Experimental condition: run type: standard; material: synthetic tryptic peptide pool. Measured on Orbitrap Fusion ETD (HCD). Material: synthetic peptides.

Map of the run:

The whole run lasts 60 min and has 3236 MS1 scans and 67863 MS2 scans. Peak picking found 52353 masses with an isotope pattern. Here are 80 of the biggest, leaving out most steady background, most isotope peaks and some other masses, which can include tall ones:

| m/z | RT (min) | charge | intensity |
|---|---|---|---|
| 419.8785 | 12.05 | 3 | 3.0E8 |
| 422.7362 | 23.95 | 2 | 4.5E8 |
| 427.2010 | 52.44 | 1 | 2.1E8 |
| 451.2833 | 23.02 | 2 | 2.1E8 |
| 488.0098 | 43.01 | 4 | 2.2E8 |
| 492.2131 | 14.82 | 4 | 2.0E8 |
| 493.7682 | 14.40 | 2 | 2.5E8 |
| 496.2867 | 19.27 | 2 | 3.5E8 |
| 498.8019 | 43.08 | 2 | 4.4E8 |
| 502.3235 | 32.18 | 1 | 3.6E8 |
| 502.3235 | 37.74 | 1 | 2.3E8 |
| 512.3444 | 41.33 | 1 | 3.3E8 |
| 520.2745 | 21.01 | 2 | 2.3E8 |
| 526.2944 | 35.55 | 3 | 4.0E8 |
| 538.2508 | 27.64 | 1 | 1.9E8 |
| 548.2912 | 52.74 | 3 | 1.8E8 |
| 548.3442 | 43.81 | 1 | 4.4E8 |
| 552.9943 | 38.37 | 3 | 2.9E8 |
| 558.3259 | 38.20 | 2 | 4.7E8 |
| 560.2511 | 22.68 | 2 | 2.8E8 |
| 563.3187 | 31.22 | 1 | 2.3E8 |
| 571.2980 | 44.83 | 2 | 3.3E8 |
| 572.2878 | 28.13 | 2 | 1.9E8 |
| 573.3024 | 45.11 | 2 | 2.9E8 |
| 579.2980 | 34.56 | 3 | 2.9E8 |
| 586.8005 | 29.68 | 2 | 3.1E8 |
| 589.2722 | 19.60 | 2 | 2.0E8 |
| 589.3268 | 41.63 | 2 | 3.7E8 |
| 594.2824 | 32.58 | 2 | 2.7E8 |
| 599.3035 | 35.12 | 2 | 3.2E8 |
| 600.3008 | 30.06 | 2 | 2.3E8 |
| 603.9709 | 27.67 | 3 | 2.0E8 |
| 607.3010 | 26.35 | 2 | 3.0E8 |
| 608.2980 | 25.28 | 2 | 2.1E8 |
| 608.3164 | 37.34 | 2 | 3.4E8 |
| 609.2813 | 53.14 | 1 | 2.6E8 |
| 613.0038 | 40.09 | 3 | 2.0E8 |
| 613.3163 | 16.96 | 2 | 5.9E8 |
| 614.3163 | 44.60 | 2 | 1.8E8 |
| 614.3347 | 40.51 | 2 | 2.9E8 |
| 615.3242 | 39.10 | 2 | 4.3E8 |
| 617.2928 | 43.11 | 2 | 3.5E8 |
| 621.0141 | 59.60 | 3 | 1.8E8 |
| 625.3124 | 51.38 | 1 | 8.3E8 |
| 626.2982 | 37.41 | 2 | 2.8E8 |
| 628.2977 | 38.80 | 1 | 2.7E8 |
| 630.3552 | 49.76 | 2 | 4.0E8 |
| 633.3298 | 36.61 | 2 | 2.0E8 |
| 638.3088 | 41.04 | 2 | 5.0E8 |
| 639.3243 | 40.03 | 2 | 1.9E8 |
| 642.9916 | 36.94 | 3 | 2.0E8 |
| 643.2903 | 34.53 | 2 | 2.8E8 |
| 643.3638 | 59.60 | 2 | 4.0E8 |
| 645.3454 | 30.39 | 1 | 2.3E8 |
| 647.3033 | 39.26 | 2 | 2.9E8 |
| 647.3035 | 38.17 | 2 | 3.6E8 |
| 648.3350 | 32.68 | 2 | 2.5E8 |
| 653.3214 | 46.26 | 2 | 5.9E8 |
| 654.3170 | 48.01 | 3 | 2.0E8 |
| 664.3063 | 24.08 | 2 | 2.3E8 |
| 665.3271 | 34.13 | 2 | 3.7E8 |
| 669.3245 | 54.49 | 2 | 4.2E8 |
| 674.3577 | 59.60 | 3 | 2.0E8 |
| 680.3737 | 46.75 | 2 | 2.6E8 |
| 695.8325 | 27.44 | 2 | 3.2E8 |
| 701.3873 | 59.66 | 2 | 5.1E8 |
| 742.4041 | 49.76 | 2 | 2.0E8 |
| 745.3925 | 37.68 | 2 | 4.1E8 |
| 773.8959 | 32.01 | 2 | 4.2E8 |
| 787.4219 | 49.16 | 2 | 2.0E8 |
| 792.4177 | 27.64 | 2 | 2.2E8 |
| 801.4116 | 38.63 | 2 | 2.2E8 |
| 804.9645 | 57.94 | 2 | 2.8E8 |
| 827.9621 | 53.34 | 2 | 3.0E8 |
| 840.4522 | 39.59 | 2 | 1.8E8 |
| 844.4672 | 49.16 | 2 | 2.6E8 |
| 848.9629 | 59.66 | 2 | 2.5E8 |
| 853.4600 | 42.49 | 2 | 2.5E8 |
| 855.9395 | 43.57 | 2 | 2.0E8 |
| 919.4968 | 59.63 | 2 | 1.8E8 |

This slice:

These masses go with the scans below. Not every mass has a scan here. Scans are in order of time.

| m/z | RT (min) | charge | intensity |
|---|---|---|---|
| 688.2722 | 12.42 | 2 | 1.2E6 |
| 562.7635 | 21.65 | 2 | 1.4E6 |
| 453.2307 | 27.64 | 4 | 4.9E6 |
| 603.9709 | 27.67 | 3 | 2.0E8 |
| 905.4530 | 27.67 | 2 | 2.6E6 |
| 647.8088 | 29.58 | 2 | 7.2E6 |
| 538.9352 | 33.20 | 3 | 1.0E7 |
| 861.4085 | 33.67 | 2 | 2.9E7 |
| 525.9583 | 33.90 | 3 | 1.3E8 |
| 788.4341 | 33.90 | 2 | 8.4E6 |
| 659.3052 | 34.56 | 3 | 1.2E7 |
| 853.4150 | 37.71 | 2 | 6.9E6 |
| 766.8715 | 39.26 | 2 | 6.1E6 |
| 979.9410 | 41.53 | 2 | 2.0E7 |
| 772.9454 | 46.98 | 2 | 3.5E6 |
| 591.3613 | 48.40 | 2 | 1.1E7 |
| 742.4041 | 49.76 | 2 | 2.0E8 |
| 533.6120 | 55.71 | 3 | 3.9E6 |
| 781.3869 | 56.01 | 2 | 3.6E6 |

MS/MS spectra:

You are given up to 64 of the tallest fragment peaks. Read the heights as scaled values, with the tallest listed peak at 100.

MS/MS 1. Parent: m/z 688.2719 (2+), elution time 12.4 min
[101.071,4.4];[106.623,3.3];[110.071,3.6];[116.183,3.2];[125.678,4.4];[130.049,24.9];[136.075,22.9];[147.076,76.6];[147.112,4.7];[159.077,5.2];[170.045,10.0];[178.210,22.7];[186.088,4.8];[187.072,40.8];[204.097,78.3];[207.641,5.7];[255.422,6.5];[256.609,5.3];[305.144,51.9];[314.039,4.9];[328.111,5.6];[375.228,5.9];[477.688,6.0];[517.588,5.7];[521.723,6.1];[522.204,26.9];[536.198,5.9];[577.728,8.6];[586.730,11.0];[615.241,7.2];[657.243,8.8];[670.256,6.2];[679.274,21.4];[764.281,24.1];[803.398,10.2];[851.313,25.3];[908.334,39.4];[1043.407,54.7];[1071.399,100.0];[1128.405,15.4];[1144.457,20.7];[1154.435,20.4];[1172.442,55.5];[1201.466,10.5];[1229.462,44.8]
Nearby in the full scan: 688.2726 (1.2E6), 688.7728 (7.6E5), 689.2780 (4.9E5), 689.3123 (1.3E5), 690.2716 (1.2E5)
Interpreted peaks:
147.08	y(1)
204.10	y(2)
305.14	y(3)
159.08	b(2)
764.28	b(6)
851.31	b(7)
908.33	b(8)
1071.40	b(9)
536.20	b(9)++
1172.44	b(10)
586.73	b(10)++
1229.46	b(11)
615.24	b(11)++
130.05	y(1)-NH3
186.09	y(2)-H2O
187.07	y(2)-NH3
1154.44	b(10)-H2O
577.73	b(10)-H2O++
1043.41	a(9)
1144.46	a(10)
1201.47	a(11)
679.27	precursor-H2O++
101.07	Q immonium
136.08	Y immonium
Plausible peptides: {"ASC[Carbamidomethyl]RC[Carbamidomethyl]ESGYTGQ": 0.99}

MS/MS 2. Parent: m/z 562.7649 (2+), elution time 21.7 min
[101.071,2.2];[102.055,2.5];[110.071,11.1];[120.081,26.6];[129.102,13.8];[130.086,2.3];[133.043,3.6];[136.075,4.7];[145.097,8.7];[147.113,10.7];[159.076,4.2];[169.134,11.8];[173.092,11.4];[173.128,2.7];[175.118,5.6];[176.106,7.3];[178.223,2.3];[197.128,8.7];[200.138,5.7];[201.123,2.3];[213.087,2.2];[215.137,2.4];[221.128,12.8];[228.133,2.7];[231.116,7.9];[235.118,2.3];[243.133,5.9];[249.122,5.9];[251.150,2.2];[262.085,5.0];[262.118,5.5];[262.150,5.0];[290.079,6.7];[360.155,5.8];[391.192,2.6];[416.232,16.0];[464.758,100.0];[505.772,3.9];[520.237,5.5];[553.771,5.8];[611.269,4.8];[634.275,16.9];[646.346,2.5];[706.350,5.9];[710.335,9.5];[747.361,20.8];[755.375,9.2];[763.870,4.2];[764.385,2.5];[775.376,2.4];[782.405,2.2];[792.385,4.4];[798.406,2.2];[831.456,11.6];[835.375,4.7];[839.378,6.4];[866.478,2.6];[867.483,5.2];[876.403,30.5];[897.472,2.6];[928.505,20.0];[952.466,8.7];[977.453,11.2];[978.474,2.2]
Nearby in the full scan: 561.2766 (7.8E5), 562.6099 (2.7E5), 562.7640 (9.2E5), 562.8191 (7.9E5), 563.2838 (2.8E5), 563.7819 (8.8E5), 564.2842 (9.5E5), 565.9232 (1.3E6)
Interpreted peaks:
175.12	y(1)
262.15	y(2)
391.19	y(3)
520.24	y(4)
634.28	y(5)
747.36	y(6)
876.40	y(7)
977.45	y(8)
249.12	b(2)
360.16	b(3)-H2O
221.13	a(2)
102.06	E immonium
120.08	F immonium
Plausible peptides: {"FTELNEESR": 0.99}

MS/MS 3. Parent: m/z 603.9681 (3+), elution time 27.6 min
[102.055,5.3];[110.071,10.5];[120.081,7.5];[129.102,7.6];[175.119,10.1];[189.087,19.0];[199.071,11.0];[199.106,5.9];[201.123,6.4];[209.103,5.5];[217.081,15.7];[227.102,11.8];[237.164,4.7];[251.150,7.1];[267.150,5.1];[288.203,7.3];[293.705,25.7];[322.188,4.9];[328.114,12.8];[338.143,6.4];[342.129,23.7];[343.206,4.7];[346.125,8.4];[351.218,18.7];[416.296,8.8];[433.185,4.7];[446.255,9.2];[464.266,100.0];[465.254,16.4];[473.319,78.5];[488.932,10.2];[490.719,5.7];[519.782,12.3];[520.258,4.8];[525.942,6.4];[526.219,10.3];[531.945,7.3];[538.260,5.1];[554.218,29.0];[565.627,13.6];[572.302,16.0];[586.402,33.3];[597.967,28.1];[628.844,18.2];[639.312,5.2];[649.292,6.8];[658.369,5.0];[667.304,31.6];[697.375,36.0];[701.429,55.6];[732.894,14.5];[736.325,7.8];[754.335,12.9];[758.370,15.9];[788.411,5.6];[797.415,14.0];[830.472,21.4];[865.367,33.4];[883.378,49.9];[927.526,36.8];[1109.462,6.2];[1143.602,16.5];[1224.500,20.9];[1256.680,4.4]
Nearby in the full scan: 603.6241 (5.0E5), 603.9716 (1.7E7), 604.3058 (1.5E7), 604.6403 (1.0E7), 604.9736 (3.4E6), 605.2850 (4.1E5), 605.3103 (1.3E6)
Interpreted peaks:
175.12	y(1)
288.20	y(2)
416.30	y(3)
473.32	y(4)
237.16	y(4)++
586.40	y(5)
293.71	y(5)++
701.43	y(6)
351.22	y(6)++
830.47	y(7)
927.53	y(8)
464.27	y(8)++
1143.60	y(10)
572.30	y(10)++
1256.68	y(11)
628.84	y(11)++
697.38	y(12)++
732.89	y(13)++
488.93	y(13)+++
797.42	y(14)++
531.95	y(14)+++
565.63	y(15)+++
217.08	b(2)
346.13	b(3)
554.22	b(5)
667.30	b(6)
754.34	b(7)
883.38	b(8)
490.72	b(9)++
1224.50	b(11)
519.78	y(9)-H2O++
788.41	y(14)-H2O++
199.07	b(2)-H2O
328.11	b(3)-H2O
649.29	b(6)-H2O
736.33	b(7)-H2O
865.37	b(8)-H2O
433.19	b(8)-H2O++
189.09	a(2)
526.22	a(5)
639.31	a(6)
597.97	precursor-H2O+++
199.11	internal EP-CO
201.12	internal IS
209.10	internal AH
227.10	internal EP
251.15	internal HI
322.19	internal AHI
338.14	internal EAH
342.13	internal PED
102.06	E immonium
110.07	H immonium
Plausible peptides: {"DTEAHISEPEDLGKIR": 0.90}

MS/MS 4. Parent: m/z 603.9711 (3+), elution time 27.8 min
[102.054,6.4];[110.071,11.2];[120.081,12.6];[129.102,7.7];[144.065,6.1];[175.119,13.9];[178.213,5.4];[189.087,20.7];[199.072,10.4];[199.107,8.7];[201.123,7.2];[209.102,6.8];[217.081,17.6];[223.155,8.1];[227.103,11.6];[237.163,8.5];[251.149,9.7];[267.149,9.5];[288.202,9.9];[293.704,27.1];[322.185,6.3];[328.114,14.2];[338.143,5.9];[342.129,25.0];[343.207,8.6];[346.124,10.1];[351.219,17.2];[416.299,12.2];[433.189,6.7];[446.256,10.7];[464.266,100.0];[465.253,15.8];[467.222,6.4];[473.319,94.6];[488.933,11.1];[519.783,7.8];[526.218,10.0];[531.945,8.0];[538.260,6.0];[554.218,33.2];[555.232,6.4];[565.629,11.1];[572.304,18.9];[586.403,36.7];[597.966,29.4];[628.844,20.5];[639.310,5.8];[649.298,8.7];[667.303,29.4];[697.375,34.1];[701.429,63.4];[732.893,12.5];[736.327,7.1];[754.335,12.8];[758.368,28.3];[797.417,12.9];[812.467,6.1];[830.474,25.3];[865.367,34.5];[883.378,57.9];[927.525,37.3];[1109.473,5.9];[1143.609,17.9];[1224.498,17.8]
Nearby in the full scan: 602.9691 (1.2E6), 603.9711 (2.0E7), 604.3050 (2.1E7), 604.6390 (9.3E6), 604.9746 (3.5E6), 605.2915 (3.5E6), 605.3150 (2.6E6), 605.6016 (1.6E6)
The same precursor as scan 3 and at about the same time. Shared peaks include that scan's y(10)++, y(11)++, y(12)++, y(13)++, y(13)+++, y(14)++, y(14)+++ and y(15)+++.
Interpreted peaks:
175.12	y(1)
288.20	y(2)
416.30	y(3)
473.32	y(4)
237.16	y(4)++
586.40	y(5)
293.70	y(5)++
701.43	y(6)
351.22	y(6)++
830.47	y(7)
927.53	y(8)
464.27	y(8)++
1143.61	y(10)
572.30	y(10)++
628.84	y(11)++
697.38	y(12)++
732.89	y(13)++
488.93	y(13)+++
797.42	y(14)++
531.95	y(14)+++
565.63	y(15)+++
217.08	b(2)
346.12	b(3)
554.22	b(5)
667.30	b(6)
754.34	b(7)
883.38	b(8)
1109.47	b(10)
1224.50	b(11)
812.47	y(7)-H2O
519.78	y(9)-H2O++
199.07	b(2)-H2O
328.11	b(3)-H2O
649.30	b(6)-H2O
736.33	b(7)-H2O
865.37	b(8)-H2O
433.19	b(8)-H2O++
189.09	a(2)
526.22	a(5)
639.31	a(6)
597.97	precursor-H2O+++
199.11	internal EP-CO
201.12	internal IS
209.10	internal AH
223.16	internal HI-CO
227.10	internal EP
251.15	internal HI
322.19	internal AHI
338.14	internal EAH
342.13	internal PED
467.22	internal HISE
102.05	E immonium
110.07	H immonium
Plausible peptides: {"DTEAHISEPEDLGKIR": 0.99}

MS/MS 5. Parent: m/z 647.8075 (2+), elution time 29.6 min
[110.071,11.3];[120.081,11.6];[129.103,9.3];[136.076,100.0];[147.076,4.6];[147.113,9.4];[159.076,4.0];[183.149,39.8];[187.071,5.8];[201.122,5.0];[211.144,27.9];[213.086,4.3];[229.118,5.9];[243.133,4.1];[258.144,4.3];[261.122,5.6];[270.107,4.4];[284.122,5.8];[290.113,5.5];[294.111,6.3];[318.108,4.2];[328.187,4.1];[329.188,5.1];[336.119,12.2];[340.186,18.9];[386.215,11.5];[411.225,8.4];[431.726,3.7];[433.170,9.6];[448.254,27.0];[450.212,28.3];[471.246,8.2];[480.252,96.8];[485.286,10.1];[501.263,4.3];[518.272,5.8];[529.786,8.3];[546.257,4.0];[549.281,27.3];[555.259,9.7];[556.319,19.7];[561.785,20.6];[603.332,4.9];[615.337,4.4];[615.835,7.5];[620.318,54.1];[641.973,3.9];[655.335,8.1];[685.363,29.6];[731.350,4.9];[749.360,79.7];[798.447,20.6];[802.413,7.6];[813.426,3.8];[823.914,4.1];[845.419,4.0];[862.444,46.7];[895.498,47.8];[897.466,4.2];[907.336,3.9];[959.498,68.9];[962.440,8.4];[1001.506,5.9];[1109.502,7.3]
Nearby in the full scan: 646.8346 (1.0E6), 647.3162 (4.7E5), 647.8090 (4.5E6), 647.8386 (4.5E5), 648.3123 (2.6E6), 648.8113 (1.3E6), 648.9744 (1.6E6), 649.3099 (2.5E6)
Interpreted peaks:
147.08	y(1)
294.11	y(2)
450.21	y(3)
549.28	y(4)
620.32	y(5)
749.36	y(6)
862.44	y(7)
431.73	y(7)++
959.50	y(8)
480.25	y(8)++
561.79	y(9)++
336.12	b(3)
433.17	b(4)
546.26	b(5)
1001.51	b(9)
386.22	y(3)-CH4SO
485.29	y(4)-CH4SO
556.32	y(5)-CH4SO
685.36	y(6)-CH4SO
731.35	y(6)-H2O
798.45	y(7)-CH4SO
895.50	y(8)-CH4SO
448.25	y(8)-CH4SO++
471.25	y(8)-H2O++
529.79	y(9)-CH4SO++
318.11	b(3)-H2O
183.15	internal PL-CO
211.14	internal PL
243.13	internal LE
261.12	internal YP
340.19	internal PLE
411.23	internal PLEA
136.08	Y immonium
Plausible peptides: {"GDYPLEAVRM[Oxidation]Q": 0.99}

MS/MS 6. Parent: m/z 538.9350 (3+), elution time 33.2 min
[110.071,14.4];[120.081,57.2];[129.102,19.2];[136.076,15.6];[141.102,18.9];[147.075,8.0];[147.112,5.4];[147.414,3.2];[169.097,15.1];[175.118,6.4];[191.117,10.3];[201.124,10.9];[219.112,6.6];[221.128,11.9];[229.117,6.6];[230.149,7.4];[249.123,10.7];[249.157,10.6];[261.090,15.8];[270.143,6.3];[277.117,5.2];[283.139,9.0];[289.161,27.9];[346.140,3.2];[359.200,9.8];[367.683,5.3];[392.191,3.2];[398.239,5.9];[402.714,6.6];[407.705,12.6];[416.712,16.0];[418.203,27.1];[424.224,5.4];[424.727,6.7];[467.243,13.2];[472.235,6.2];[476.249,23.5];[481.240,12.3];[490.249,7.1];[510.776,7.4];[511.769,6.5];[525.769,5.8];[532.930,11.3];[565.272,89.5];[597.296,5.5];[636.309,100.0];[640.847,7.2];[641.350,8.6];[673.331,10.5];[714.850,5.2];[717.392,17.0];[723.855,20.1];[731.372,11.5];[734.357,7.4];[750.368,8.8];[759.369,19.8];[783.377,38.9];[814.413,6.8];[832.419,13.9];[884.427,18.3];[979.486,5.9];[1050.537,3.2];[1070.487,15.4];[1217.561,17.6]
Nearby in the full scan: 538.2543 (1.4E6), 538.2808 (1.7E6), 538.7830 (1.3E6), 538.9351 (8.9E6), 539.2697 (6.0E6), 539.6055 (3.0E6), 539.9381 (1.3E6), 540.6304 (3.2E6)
Interpreted peaks:
175.12	y(1)
289.16	y(2)
418.20	y(3)
565.27	y(4)
283.14	y(4)++
636.31	y(5)
783.38	y(6)
392.19	y(6)++
884.43	y(7)
1070.49	y(9)
1217.56	y(10)
673.33	y(11)++
723.86	y(12)++
759.37	y(13)++
169.10	b(2)
270.14	b(3)
398.24	b(4)
731.37	b(7)
832.42	b(8)
416.71	b(8)++
979.49	b(9)
490.25	b(9)++
1050.54	b(10)
525.77	b(10)++
714.85	y(12)-H2O++
750.37	y(13)-H2O++
814.41	b(8)-H2O
407.71	b(8)-H2O++
481.24	b(9)-H2O++
141.10	a(2)
532.93	precursor-H2O+++
191.12	internal FA-CO
219.11	internal FA
221.13	internal TF-CO
230.15	internal TK
249.12	internal TF
277.12	internal FE
120.08	F immonium
Plausible peptides: {"PATKFGETFAFENR": 0.99}

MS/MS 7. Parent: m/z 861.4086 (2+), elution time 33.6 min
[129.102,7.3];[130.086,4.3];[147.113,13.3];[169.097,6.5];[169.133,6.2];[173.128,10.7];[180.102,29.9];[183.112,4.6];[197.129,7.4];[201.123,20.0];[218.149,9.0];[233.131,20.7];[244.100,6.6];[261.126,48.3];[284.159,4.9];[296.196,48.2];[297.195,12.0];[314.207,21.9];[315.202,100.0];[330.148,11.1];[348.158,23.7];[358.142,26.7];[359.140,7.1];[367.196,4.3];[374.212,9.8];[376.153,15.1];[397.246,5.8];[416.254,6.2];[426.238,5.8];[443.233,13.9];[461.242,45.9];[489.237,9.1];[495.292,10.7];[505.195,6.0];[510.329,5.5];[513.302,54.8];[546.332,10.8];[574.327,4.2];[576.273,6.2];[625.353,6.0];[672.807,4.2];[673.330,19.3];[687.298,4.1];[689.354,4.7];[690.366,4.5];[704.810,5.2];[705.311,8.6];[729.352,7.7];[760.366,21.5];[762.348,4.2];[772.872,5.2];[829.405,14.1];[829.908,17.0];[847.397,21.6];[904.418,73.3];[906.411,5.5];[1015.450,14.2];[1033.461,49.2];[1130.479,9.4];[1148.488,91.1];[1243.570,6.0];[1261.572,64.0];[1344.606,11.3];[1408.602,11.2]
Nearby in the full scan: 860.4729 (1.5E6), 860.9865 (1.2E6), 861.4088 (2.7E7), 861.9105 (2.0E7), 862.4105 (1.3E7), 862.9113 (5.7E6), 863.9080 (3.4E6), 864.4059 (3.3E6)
Interpreted peaks:
147.11	y(1)
218.15	y(2)
315.20	y(3)
416.25	y(4)
513.30	y(5)
673.33	y(6)
760.37	y(7)
847.40	y(8)
904.42	y(9)
1033.46	y(10)
1148.49	y(11)
1261.57	y(12)
1408.60	y(13)
704.81	y(13)++
201.12	b(2)
314.21	b(3)
461.24	b(4)
574.33	b(5)
689.35	b(6)
129.10	y(1)-H2O
130.09	y(1)-NH3
297.20	y(3)-H2O
495.29	y(5)-H2O
1015.45	y(10)-H2O
1130.48	y(11)-H2O
1243.57	y(12)-H2O
1344.61	y(13)-CH4SO
672.81	y(13)-CH4SO++
183.11	b(2)-H2O
296.20	b(3)-H2O
397.25	b(4)-CH4SO
443.23	b(4)-H2O
510.33	b(5)-CH4SO
625.35	b(6)-CH4SO
173.13	a(2)
546.33	a(5)
829.41	precursor-CH4SO++
169.10	internal PA
233.13	internal LM[Oxidation]-CO
261.13	internal LM[Oxidation]
330.15	internal SLM[Oxidation]-H2O
348.16	internal SLM[Oxidation]
359.14	internal C[Carbamidomethyl]PT
367.20	internal PTPA
374.21	internal LM[Oxidation]L
376.15	internal M[Oxidation]LD
489.24	internal LM[Oxidation]LD
505.20	internal M[Oxidation]LDE
705.31	y(13)++ iso1
829.91	precursor-CH4SO++ iso1
Plausible peptides: {"LSLM[Oxidation]LDEGSSC[Carbamidomethyl]PTPAK": 0.99}

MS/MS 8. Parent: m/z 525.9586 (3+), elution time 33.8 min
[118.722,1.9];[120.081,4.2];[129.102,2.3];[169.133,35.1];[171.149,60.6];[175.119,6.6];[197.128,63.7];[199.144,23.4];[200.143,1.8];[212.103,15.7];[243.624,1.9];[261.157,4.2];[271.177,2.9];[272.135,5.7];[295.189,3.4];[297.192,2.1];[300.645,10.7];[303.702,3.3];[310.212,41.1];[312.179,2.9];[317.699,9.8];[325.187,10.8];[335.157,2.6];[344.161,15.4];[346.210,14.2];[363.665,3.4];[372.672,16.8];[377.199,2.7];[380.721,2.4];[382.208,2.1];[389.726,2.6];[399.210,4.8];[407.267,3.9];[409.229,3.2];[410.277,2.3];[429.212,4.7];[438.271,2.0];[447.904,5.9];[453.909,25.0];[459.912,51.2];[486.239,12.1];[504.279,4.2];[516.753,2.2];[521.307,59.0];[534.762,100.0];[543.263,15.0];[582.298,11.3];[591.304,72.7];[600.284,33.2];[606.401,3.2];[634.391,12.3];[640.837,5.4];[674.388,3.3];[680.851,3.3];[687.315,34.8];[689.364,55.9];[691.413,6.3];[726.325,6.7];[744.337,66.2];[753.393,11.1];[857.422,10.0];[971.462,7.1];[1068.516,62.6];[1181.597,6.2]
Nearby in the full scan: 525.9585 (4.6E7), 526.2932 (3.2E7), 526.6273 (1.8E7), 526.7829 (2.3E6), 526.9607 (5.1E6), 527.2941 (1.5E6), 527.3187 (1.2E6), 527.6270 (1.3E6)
Interpreted peaks:
175.12	y(1)
312.18	y(2)
399.21	y(3)
486.24	y(4)
243.62	y(4)++
543.26	y(5)
272.14	y(5)++
600.28	y(6)
300.65	y(6)++
687.32	y(7)
344.16	y(7)++
744.34	y(8)
372.67	y(8)++
857.42	y(9)
429.21	y(9)++
971.46	y(10)
1068.52	y(11)
534.76	y(11)++
1181.60	y(12)
591.30	y(12)++
640.84	y(13)++
689.36	y(14)++
459.91	y(14)+++
199.14	b(2)
335.16	y(7)-H2O++
726.33	y(8)-H2O
363.67	y(8)-H2O++
582.30	y(12)-H2O++
680.85	y(14)-NH3++
171.15	a(2)
169.13	internal VP-CO
197.13	internal VP
212.10	internal PN
310.21	internal PVL
325.19	internal LPN
382.21	internal PNIG
407.27	internal PVLP
438.27	internal LPNI
521.31	internal PVLPN
634.39	internal PVLPNI
Plausible peptides: {"VVPVLPNIGSGGSSHR": 0.99}

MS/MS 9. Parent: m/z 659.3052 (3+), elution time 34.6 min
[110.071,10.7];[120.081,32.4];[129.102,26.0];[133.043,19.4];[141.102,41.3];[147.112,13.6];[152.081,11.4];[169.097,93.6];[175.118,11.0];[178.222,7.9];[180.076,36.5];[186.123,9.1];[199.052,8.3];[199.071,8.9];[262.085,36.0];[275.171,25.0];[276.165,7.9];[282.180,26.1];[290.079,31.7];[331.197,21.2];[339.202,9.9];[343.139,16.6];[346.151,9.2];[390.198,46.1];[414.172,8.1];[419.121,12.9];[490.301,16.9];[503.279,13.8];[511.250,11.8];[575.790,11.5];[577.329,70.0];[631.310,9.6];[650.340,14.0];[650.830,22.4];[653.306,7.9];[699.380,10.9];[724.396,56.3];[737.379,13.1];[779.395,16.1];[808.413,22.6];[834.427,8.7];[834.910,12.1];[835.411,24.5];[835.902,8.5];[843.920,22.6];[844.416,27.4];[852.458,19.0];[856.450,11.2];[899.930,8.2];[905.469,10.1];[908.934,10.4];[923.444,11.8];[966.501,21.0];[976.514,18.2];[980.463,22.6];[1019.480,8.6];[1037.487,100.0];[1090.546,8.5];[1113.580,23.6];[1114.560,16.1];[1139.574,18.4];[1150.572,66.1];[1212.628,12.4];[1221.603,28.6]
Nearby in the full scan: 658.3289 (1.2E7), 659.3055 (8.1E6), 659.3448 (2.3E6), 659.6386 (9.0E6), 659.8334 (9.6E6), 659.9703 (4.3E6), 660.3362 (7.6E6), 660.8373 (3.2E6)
Interpreted peaks:
175.12	y(1)
276.17	y(2)
490.30	y(4)
577.33	y(5)
724.40	y(6)
852.46	y(7)
966.50	y(8)
1113.58	y(9)
1212.63	y(10)
699.38	y(12)++
779.40	y(13)++
843.92	y(14)++
290.08	b(2)
419.12	b(3)
186.12	y(3)-H2O++
834.91	y(14)-H2O++
899.93	y(15)-NH3++
133.04	a(1)
262.09	a(2)
653.31	precursor-H2O+++
346.15	internal C[Carbamidomethyl]GK
120.08	F immonium
844.42	y(14)++ iso1
Plausible peptides: {"C[Carbamidomethyl]EEC[Carbamidomethyl]GKVFNQFSTLTR": 0.99}

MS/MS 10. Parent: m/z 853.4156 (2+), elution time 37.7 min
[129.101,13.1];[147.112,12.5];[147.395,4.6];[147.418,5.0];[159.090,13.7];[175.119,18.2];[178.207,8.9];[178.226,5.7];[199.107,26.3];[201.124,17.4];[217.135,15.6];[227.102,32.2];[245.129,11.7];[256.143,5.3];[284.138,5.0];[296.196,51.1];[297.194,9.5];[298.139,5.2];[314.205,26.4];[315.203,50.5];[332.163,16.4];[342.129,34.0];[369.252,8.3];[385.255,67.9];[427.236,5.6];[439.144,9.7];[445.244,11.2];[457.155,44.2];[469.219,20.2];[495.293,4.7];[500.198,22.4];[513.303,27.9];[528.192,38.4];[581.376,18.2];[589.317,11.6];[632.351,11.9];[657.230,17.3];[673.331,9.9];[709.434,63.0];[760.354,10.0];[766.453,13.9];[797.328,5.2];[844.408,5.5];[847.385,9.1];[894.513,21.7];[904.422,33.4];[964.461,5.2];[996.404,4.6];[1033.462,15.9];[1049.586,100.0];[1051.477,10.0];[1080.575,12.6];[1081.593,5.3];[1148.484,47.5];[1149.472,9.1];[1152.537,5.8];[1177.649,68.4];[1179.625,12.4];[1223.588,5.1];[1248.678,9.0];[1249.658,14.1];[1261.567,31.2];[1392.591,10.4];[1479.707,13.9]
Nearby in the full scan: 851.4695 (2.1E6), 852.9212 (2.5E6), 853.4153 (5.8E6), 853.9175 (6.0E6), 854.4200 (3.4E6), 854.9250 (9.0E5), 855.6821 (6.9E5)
Compared with scan 7, the neutral mass is about 15.99 Da lighter. Recurring here: scan 7's y(3), y(5), y(6), y(7), y(8), y(9), y(11) and y(12). Shifted by that mass: that scan's y(13) to 1392.59.
Interpreted peaks:
147.11	y(1)
315.20	y(3)
513.30	y(5)
673.33	y(6)
760.35	y(7)
847.39	y(8)
904.42	y(9)
1148.48	y(11)
1261.57	y(12)
1392.59	y(13)
201.12	b(2)
314.21	b(3)
445.24	b(4)
1033.46	b(10)
129.10	y(1)-H2O
297.19	y(3)-H2O
495.29	y(5)-H2O
296.20	b(3)-H2O
427.24	b(4)-H2O
844.41	precursor-H2O++
332.16	internal SLM
1149.47	y(11) iso1
Plausible peptides: {"LSLMLDEGSSC[Carbamidomethyl]PTPAK": 0.90}
Probable second peptide in the scan: WPSLATSAC[Carbamidomethyl]TPISTSK, charge 2, m/z 853.92; its peaks: b(2) 284.14, y(6) 632.35, y(9) 964.46, y(11) 1152.54, y(12) 1223.59

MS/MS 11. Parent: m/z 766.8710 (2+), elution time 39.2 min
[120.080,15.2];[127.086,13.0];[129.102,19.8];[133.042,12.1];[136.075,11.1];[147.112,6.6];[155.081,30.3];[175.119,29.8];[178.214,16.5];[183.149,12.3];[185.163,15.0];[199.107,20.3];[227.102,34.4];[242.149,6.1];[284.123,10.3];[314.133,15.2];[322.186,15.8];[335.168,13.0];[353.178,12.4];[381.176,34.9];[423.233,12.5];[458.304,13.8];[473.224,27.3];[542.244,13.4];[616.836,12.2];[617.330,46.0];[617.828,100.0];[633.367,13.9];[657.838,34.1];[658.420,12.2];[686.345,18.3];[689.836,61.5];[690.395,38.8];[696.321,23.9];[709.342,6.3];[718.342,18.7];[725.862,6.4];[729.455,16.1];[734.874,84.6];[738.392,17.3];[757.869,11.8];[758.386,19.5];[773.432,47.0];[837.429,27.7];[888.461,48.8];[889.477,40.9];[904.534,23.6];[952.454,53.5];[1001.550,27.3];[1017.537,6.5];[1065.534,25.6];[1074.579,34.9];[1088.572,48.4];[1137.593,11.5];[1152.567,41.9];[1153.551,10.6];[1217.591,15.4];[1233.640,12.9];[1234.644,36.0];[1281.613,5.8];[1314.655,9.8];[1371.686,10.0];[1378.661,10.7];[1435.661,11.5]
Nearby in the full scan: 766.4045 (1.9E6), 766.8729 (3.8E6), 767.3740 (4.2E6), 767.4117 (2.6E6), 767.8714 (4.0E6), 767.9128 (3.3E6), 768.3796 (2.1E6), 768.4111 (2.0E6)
Interpreted peaks:
175.12	y(1)
322.19	y(2)
423.23	y(3)
633.37	y(5)
690.40	y(6)
837.43	y(7)
952.45	y(8)
1065.53	y(9)
1152.57	y(10)
1281.61	y(11)
1378.66	y(12)
689.84	y(12)++
155.08	b(2)
381.18	b(4)
696.32	b(7)
773.43	y(7)-CH4SO
888.46	y(8)-CH4SO
1001.55	y(9)-CH4SO
1088.57	y(10)-CH4SO
1314.66	y(12)-CH4SO
657.84	y(12)-CH4SO++
127.09	a(2)
353.18	a(4)
734.87	precursor-CH4SO++
757.87	precursor-H2O++
314.13	internal PES
542.24	internal PESLD
120.08	F immonium
889.48	y(8)-CH4SO iso1
1153.55	y(10) iso1
Plausible peptides: {"GPPESLDM[Oxidation]GPLTFR": 0.99}

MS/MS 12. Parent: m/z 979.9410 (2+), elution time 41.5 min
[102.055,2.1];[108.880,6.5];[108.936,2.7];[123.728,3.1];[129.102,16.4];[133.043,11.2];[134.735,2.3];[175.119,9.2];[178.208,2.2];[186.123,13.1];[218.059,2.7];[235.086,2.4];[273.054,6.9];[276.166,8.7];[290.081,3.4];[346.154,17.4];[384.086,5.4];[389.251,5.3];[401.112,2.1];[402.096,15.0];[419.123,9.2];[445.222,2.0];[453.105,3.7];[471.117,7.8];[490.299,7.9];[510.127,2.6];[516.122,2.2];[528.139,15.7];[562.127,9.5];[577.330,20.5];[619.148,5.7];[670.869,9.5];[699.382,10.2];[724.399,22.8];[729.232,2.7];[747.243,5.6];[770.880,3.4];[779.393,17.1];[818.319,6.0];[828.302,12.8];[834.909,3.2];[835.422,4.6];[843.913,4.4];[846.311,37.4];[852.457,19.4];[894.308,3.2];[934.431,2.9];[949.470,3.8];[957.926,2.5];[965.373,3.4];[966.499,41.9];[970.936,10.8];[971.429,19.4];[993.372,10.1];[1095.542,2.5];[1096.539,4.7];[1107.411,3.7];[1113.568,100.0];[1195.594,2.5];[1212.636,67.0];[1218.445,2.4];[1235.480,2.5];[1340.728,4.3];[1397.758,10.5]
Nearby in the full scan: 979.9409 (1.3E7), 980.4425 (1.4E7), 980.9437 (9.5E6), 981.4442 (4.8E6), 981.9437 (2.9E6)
Relative to scan 9, this peptide measures about 17.03 Da lighter. Shared peaks include that scan's y(6), y(7), y(8), y(9), y(10), y(12)++, y(13)++ and y(14)++. Shifted by that mass: that scan's b(2) to 273.05, b(3) to 402.10.
Interpreted peaks:
175.12	y(1)
276.17	y(2)
389.25	y(3)
490.30	y(4)
577.33	y(5)
724.40	y(6)
852.46	y(7)
966.50	y(8)
1113.57	y(9)
1212.64	y(10)
1340.73	y(11)
670.87	y(11)++
1397.76	y(12)
699.38	y(12)++
779.39	y(13)++
843.91	y(14)++
273.05	b(2)
402.10	b(3)
562.13	b(4)
619.15	b(5)
747.24	b(6)
846.31	b(7)
993.37	b(8)
1235.48	b(10)
835.42	y(7)-NH3
949.47	y(8)-NH3
1096.54	y(9)-NH3
770.88	y(13)-NH3++
834.91	y(14)-H2O++
384.09	b(3)-H2O
729.23	b(6)-H2O
828.30	b(7)-H2O
1218.45	b(10)-NH3
818.32	a(7)
965.37	a(8)
970.94	precursor-H2O++
971.43	precursor-NH3++
186.12	internal GK
218.06	internal C[Carbamidomethyl]G
290.08	internal EC[Carbamidomethyl]
346.15	internal C[Carbamidomethyl]GK
401.11	internal EEC[Carbamidomethyl]-H2O
419.12	internal EEC[Carbamidomethyl]
445.22	internal C[Carbamidomethyl]GKV
102.06	E immonium
133.04	C(cam) immonium
Plausible peptides: {"C[Pyro-carbamidomethyl]EEC[Carbamidomethyl]GKVFNQFSTLTR": 0.75, "none of these": 0.25}

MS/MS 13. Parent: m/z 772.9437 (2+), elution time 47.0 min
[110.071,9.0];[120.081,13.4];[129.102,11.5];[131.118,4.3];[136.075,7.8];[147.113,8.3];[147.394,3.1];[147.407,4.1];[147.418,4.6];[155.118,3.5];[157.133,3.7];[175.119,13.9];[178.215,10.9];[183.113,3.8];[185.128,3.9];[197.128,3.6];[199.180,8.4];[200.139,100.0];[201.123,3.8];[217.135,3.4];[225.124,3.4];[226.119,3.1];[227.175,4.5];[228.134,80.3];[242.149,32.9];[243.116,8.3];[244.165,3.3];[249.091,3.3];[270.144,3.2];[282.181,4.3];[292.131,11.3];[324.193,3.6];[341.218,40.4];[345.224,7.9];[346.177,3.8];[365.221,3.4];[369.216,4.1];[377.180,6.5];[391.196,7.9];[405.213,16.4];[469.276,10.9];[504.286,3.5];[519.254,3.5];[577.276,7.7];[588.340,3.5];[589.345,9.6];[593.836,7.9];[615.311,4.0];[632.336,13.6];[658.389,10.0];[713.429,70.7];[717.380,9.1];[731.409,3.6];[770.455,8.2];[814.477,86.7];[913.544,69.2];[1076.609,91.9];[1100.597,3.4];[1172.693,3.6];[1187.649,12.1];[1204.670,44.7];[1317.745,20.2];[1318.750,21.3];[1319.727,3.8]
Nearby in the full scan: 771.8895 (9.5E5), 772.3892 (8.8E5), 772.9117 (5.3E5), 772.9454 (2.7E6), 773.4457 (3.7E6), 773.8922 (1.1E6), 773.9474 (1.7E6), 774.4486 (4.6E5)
Interpreted peaks:
175.12	y(1)
345.22	y(3)
713.43	y(7)
814.48	y(8)
913.54	y(9)
1076.61	y(10)
1204.67	y(11)
1317.75	y(12)
228.13	b(2)
341.22	b(3)
469.28	b(4)
632.34	b(5)
731.41	b(6)
1187.65	y(11)-NH3
593.84	y(11)-H2O++
324.19	b(3)-NH3
615.31	b(5)-NH3
200.14	a(2)
183.11	internal VT-H2O
199.18	internal IL-CO
201.12	internal VT
227.18	internal IL
242.15	internal LQ
270.14	internal PTA
292.13	internal QY
369.22	internal PTAV
391.20	internal QYV
405.21	internal LQY
504.29	internal LQYV
136.08	Y immonium
1318.75	y(12) iso1
Plausible peptides: {"NILQYVTPTAVGIR": 0.99}

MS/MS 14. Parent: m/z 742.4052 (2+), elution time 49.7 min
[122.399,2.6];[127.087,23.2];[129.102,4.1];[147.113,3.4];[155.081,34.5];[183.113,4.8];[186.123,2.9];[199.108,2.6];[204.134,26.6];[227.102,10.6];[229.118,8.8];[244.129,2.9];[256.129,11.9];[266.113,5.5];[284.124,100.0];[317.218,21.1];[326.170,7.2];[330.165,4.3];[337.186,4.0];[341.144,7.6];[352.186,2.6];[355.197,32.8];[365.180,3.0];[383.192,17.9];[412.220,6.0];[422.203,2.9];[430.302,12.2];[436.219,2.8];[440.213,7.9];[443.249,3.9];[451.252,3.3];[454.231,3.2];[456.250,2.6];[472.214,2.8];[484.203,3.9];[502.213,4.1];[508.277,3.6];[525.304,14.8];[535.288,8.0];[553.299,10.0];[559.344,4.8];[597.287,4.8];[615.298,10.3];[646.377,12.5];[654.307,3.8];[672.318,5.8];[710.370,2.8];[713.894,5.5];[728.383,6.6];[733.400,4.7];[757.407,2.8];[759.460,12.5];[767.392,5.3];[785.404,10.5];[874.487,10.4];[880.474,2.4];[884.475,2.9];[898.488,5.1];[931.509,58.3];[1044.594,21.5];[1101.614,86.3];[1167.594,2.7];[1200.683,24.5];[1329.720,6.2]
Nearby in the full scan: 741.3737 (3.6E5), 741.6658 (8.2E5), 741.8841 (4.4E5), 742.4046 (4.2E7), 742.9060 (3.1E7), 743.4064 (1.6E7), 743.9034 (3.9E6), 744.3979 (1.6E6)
Interpreted peaks:
147.11	y(1)
204.13	y(2)
317.22	y(3)
430.30	y(4)
559.34	y(5)
646.38	y(6)
759.46	y(7)
874.49	y(8)
931.51	y(9)
1044.59	y(10)
1101.61	y(11)
1200.68	y(12)
1329.72	y(13)
713.89	y(14)++
155.08	b(2)
284.12	b(3)
383.19	b(4)
440.21	b(5)
553.30	b(6)
1167.59	b(12)
129.10	y(1)-H2O
186.12	y(2)-H2O
266.11	b(3)-H2O
365.18	b(4)-H2O
422.20	b(5)-H2O
535.29	b(6)-H2O
127.09	a(2)
256.13	a(3)
355.20	a(4)
412.22	a(5)
525.30	a(6)
733.40	precursor-H2O++
199.11	internal PE-CO
227.10	internal PE
229.12	internal EV
326.17	internal PEV
330.17	internal LSE
443.25	internal LSEI
Plausible peptides: {"GPEVGLGDLSEIIGK": 0.99}

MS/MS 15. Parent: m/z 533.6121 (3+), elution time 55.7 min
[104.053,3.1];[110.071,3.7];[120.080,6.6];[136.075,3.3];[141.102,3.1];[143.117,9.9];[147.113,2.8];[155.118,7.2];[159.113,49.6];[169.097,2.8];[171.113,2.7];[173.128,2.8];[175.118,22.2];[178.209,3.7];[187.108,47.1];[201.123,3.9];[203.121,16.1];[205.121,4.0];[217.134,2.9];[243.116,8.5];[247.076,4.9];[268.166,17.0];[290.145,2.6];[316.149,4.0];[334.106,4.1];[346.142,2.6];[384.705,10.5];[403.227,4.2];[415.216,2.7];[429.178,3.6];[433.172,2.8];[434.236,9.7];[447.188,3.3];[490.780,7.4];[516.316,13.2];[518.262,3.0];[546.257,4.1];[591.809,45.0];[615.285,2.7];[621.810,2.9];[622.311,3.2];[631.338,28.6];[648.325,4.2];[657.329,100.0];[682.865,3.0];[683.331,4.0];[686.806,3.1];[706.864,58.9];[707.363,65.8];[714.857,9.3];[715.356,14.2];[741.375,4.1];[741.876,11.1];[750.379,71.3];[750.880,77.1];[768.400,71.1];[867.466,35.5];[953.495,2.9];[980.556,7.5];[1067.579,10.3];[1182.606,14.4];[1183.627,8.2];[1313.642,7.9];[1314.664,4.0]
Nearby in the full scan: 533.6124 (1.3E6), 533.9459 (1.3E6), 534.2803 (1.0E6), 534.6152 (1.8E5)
Interpreted peaks:
175.12	y(1)
290.15	y(2)
403.23	y(3)
516.32	y(4)
631.34	y(5)
768.40	y(6)
384.71	y(6)++
867.47	y(7)
434.24	y(7)++
980.56	y(8)
490.78	y(8)++
1067.58	y(9)
1182.61	y(10)
591.81	y(10)++
1313.64	y(11)
657.33	y(11)++
706.86	y(12)++
750.38	y(13)++
187.11	b(2)
648.33	y(11)-H2O++
741.38	y(13)-H2O++
741.88	y(13)-NH3++
169.10	b(2)-H2O
268.17	b(3)-H2O
159.11	a(2)
173.13	internal SL-CO
201.12	internal SL
247.08	internal MD
316.15	internal DSL
334.11	internal MDS
346.14	internal VMD
415.22	internal DSLV
433.17	internal SVMD
447.19	internal MDSL
104.05	M immonium
110.07	H immonium
707.36	y(12)++ iso1
750.88	y(13)++ iso1
1183.63	y(10) iso1
1314.66	y(11) iso1
Plausible peptides: {"VSVMDSLVHDILDR": 0.99}

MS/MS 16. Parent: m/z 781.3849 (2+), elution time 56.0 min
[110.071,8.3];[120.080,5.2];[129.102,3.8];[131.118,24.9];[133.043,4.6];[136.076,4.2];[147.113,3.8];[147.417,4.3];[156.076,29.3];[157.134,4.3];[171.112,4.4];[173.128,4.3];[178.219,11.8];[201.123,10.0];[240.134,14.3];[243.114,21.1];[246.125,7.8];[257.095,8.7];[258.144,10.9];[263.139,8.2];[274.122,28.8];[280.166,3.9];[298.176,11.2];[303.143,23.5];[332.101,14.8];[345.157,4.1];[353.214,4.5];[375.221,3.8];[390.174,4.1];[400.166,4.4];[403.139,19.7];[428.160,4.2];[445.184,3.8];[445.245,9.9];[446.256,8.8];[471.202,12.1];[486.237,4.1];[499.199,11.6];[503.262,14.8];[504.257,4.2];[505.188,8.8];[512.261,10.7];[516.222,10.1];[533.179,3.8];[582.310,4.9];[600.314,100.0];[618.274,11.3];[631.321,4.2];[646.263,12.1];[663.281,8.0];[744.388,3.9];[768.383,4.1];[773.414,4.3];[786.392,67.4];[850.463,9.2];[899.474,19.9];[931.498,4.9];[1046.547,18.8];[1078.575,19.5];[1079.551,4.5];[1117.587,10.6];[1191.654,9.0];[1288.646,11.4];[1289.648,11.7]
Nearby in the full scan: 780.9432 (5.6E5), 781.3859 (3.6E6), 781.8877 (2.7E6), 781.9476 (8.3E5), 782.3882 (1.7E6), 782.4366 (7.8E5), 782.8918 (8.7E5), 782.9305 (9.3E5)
Interpreted peaks:
156.08	y(1)
303.14	y(2)
503.26	y(4)
600.31	y(5)
786.39	y(6)
899.47	y(7)
1046.55	y(8)
1117.59	y(9)
1288.65	y(11)
274.12	b(2)
445.18	b(4)
516.22	b(5)
663.28	b(6)
582.31	y(5)-H2O
768.38	y(6)-H2O
428.16	b(4)-NH3
499.20	b(5)-NH3
646.26	b(6)-NH3
246.13	a(2)
173.13	internal SL-CO
201.12	internal SL
280.17	internal PSL-H2O
298.18	internal PSL
332.10	internal C[Carbamidomethyl]GN
390.17	internal GNAF
403.14	internal C[Carbamidomethyl]GNA
445.25	internal PSLF
110.07	H immonium
120.08	F immonium
133.04	C(cam) immonium
504.26	y(4) iso1
1289.65	y(11) iso1
Plausible peptides: {"LC[Carbamidomethyl]GNAFIWPSLFH": 0.99}

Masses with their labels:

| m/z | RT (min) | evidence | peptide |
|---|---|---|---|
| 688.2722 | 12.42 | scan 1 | ASC[Carbamidomethyl]RC[Carbamidomethyl]ESGYTGQ |
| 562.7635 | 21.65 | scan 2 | FTELNEESR |
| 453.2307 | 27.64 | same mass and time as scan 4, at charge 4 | DTEAHISEPEDLGKIR |
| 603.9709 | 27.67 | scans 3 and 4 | DTEAHISEPEDLGKIR |
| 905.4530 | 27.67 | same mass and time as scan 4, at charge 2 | DTEAHISEPEDLGKIR |
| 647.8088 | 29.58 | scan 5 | GDYPLEAVRM[Oxidation]Q |
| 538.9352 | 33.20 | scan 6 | PATKFGETFAFENR |
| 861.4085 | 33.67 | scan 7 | LSLM[Oxidation]LDEGSSC[Carbamidomethyl]PTPAK |
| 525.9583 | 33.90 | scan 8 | VVPVLPNIGSGGSSHR |
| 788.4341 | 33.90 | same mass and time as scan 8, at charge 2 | VVPVLPNIGSGGSSHR |
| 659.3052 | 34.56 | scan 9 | C[Carbamidomethyl]EEC[Carbamidomethyl]GKVFNQFSTLTR |
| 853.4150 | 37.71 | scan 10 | LSLMLDEGSSC[Carbamidomethyl]PTPAK |
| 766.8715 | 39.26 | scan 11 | GPPESLDM[Oxidation]GPLTFR |
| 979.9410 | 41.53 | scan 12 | C[Pyro-carbamidomethyl]EEC[Carbamidomethyl]GKVFNQFSTLTR (uncertain) |
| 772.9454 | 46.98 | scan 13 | NILQYVTPTAVGIR |
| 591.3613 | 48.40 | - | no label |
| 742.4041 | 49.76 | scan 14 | GPEVGLGDLSEIIGK |
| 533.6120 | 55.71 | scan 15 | VSVMDSLVHDILDR |
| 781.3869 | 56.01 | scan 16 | LC[Carbamidomethyl]GNAFIWPSLFH |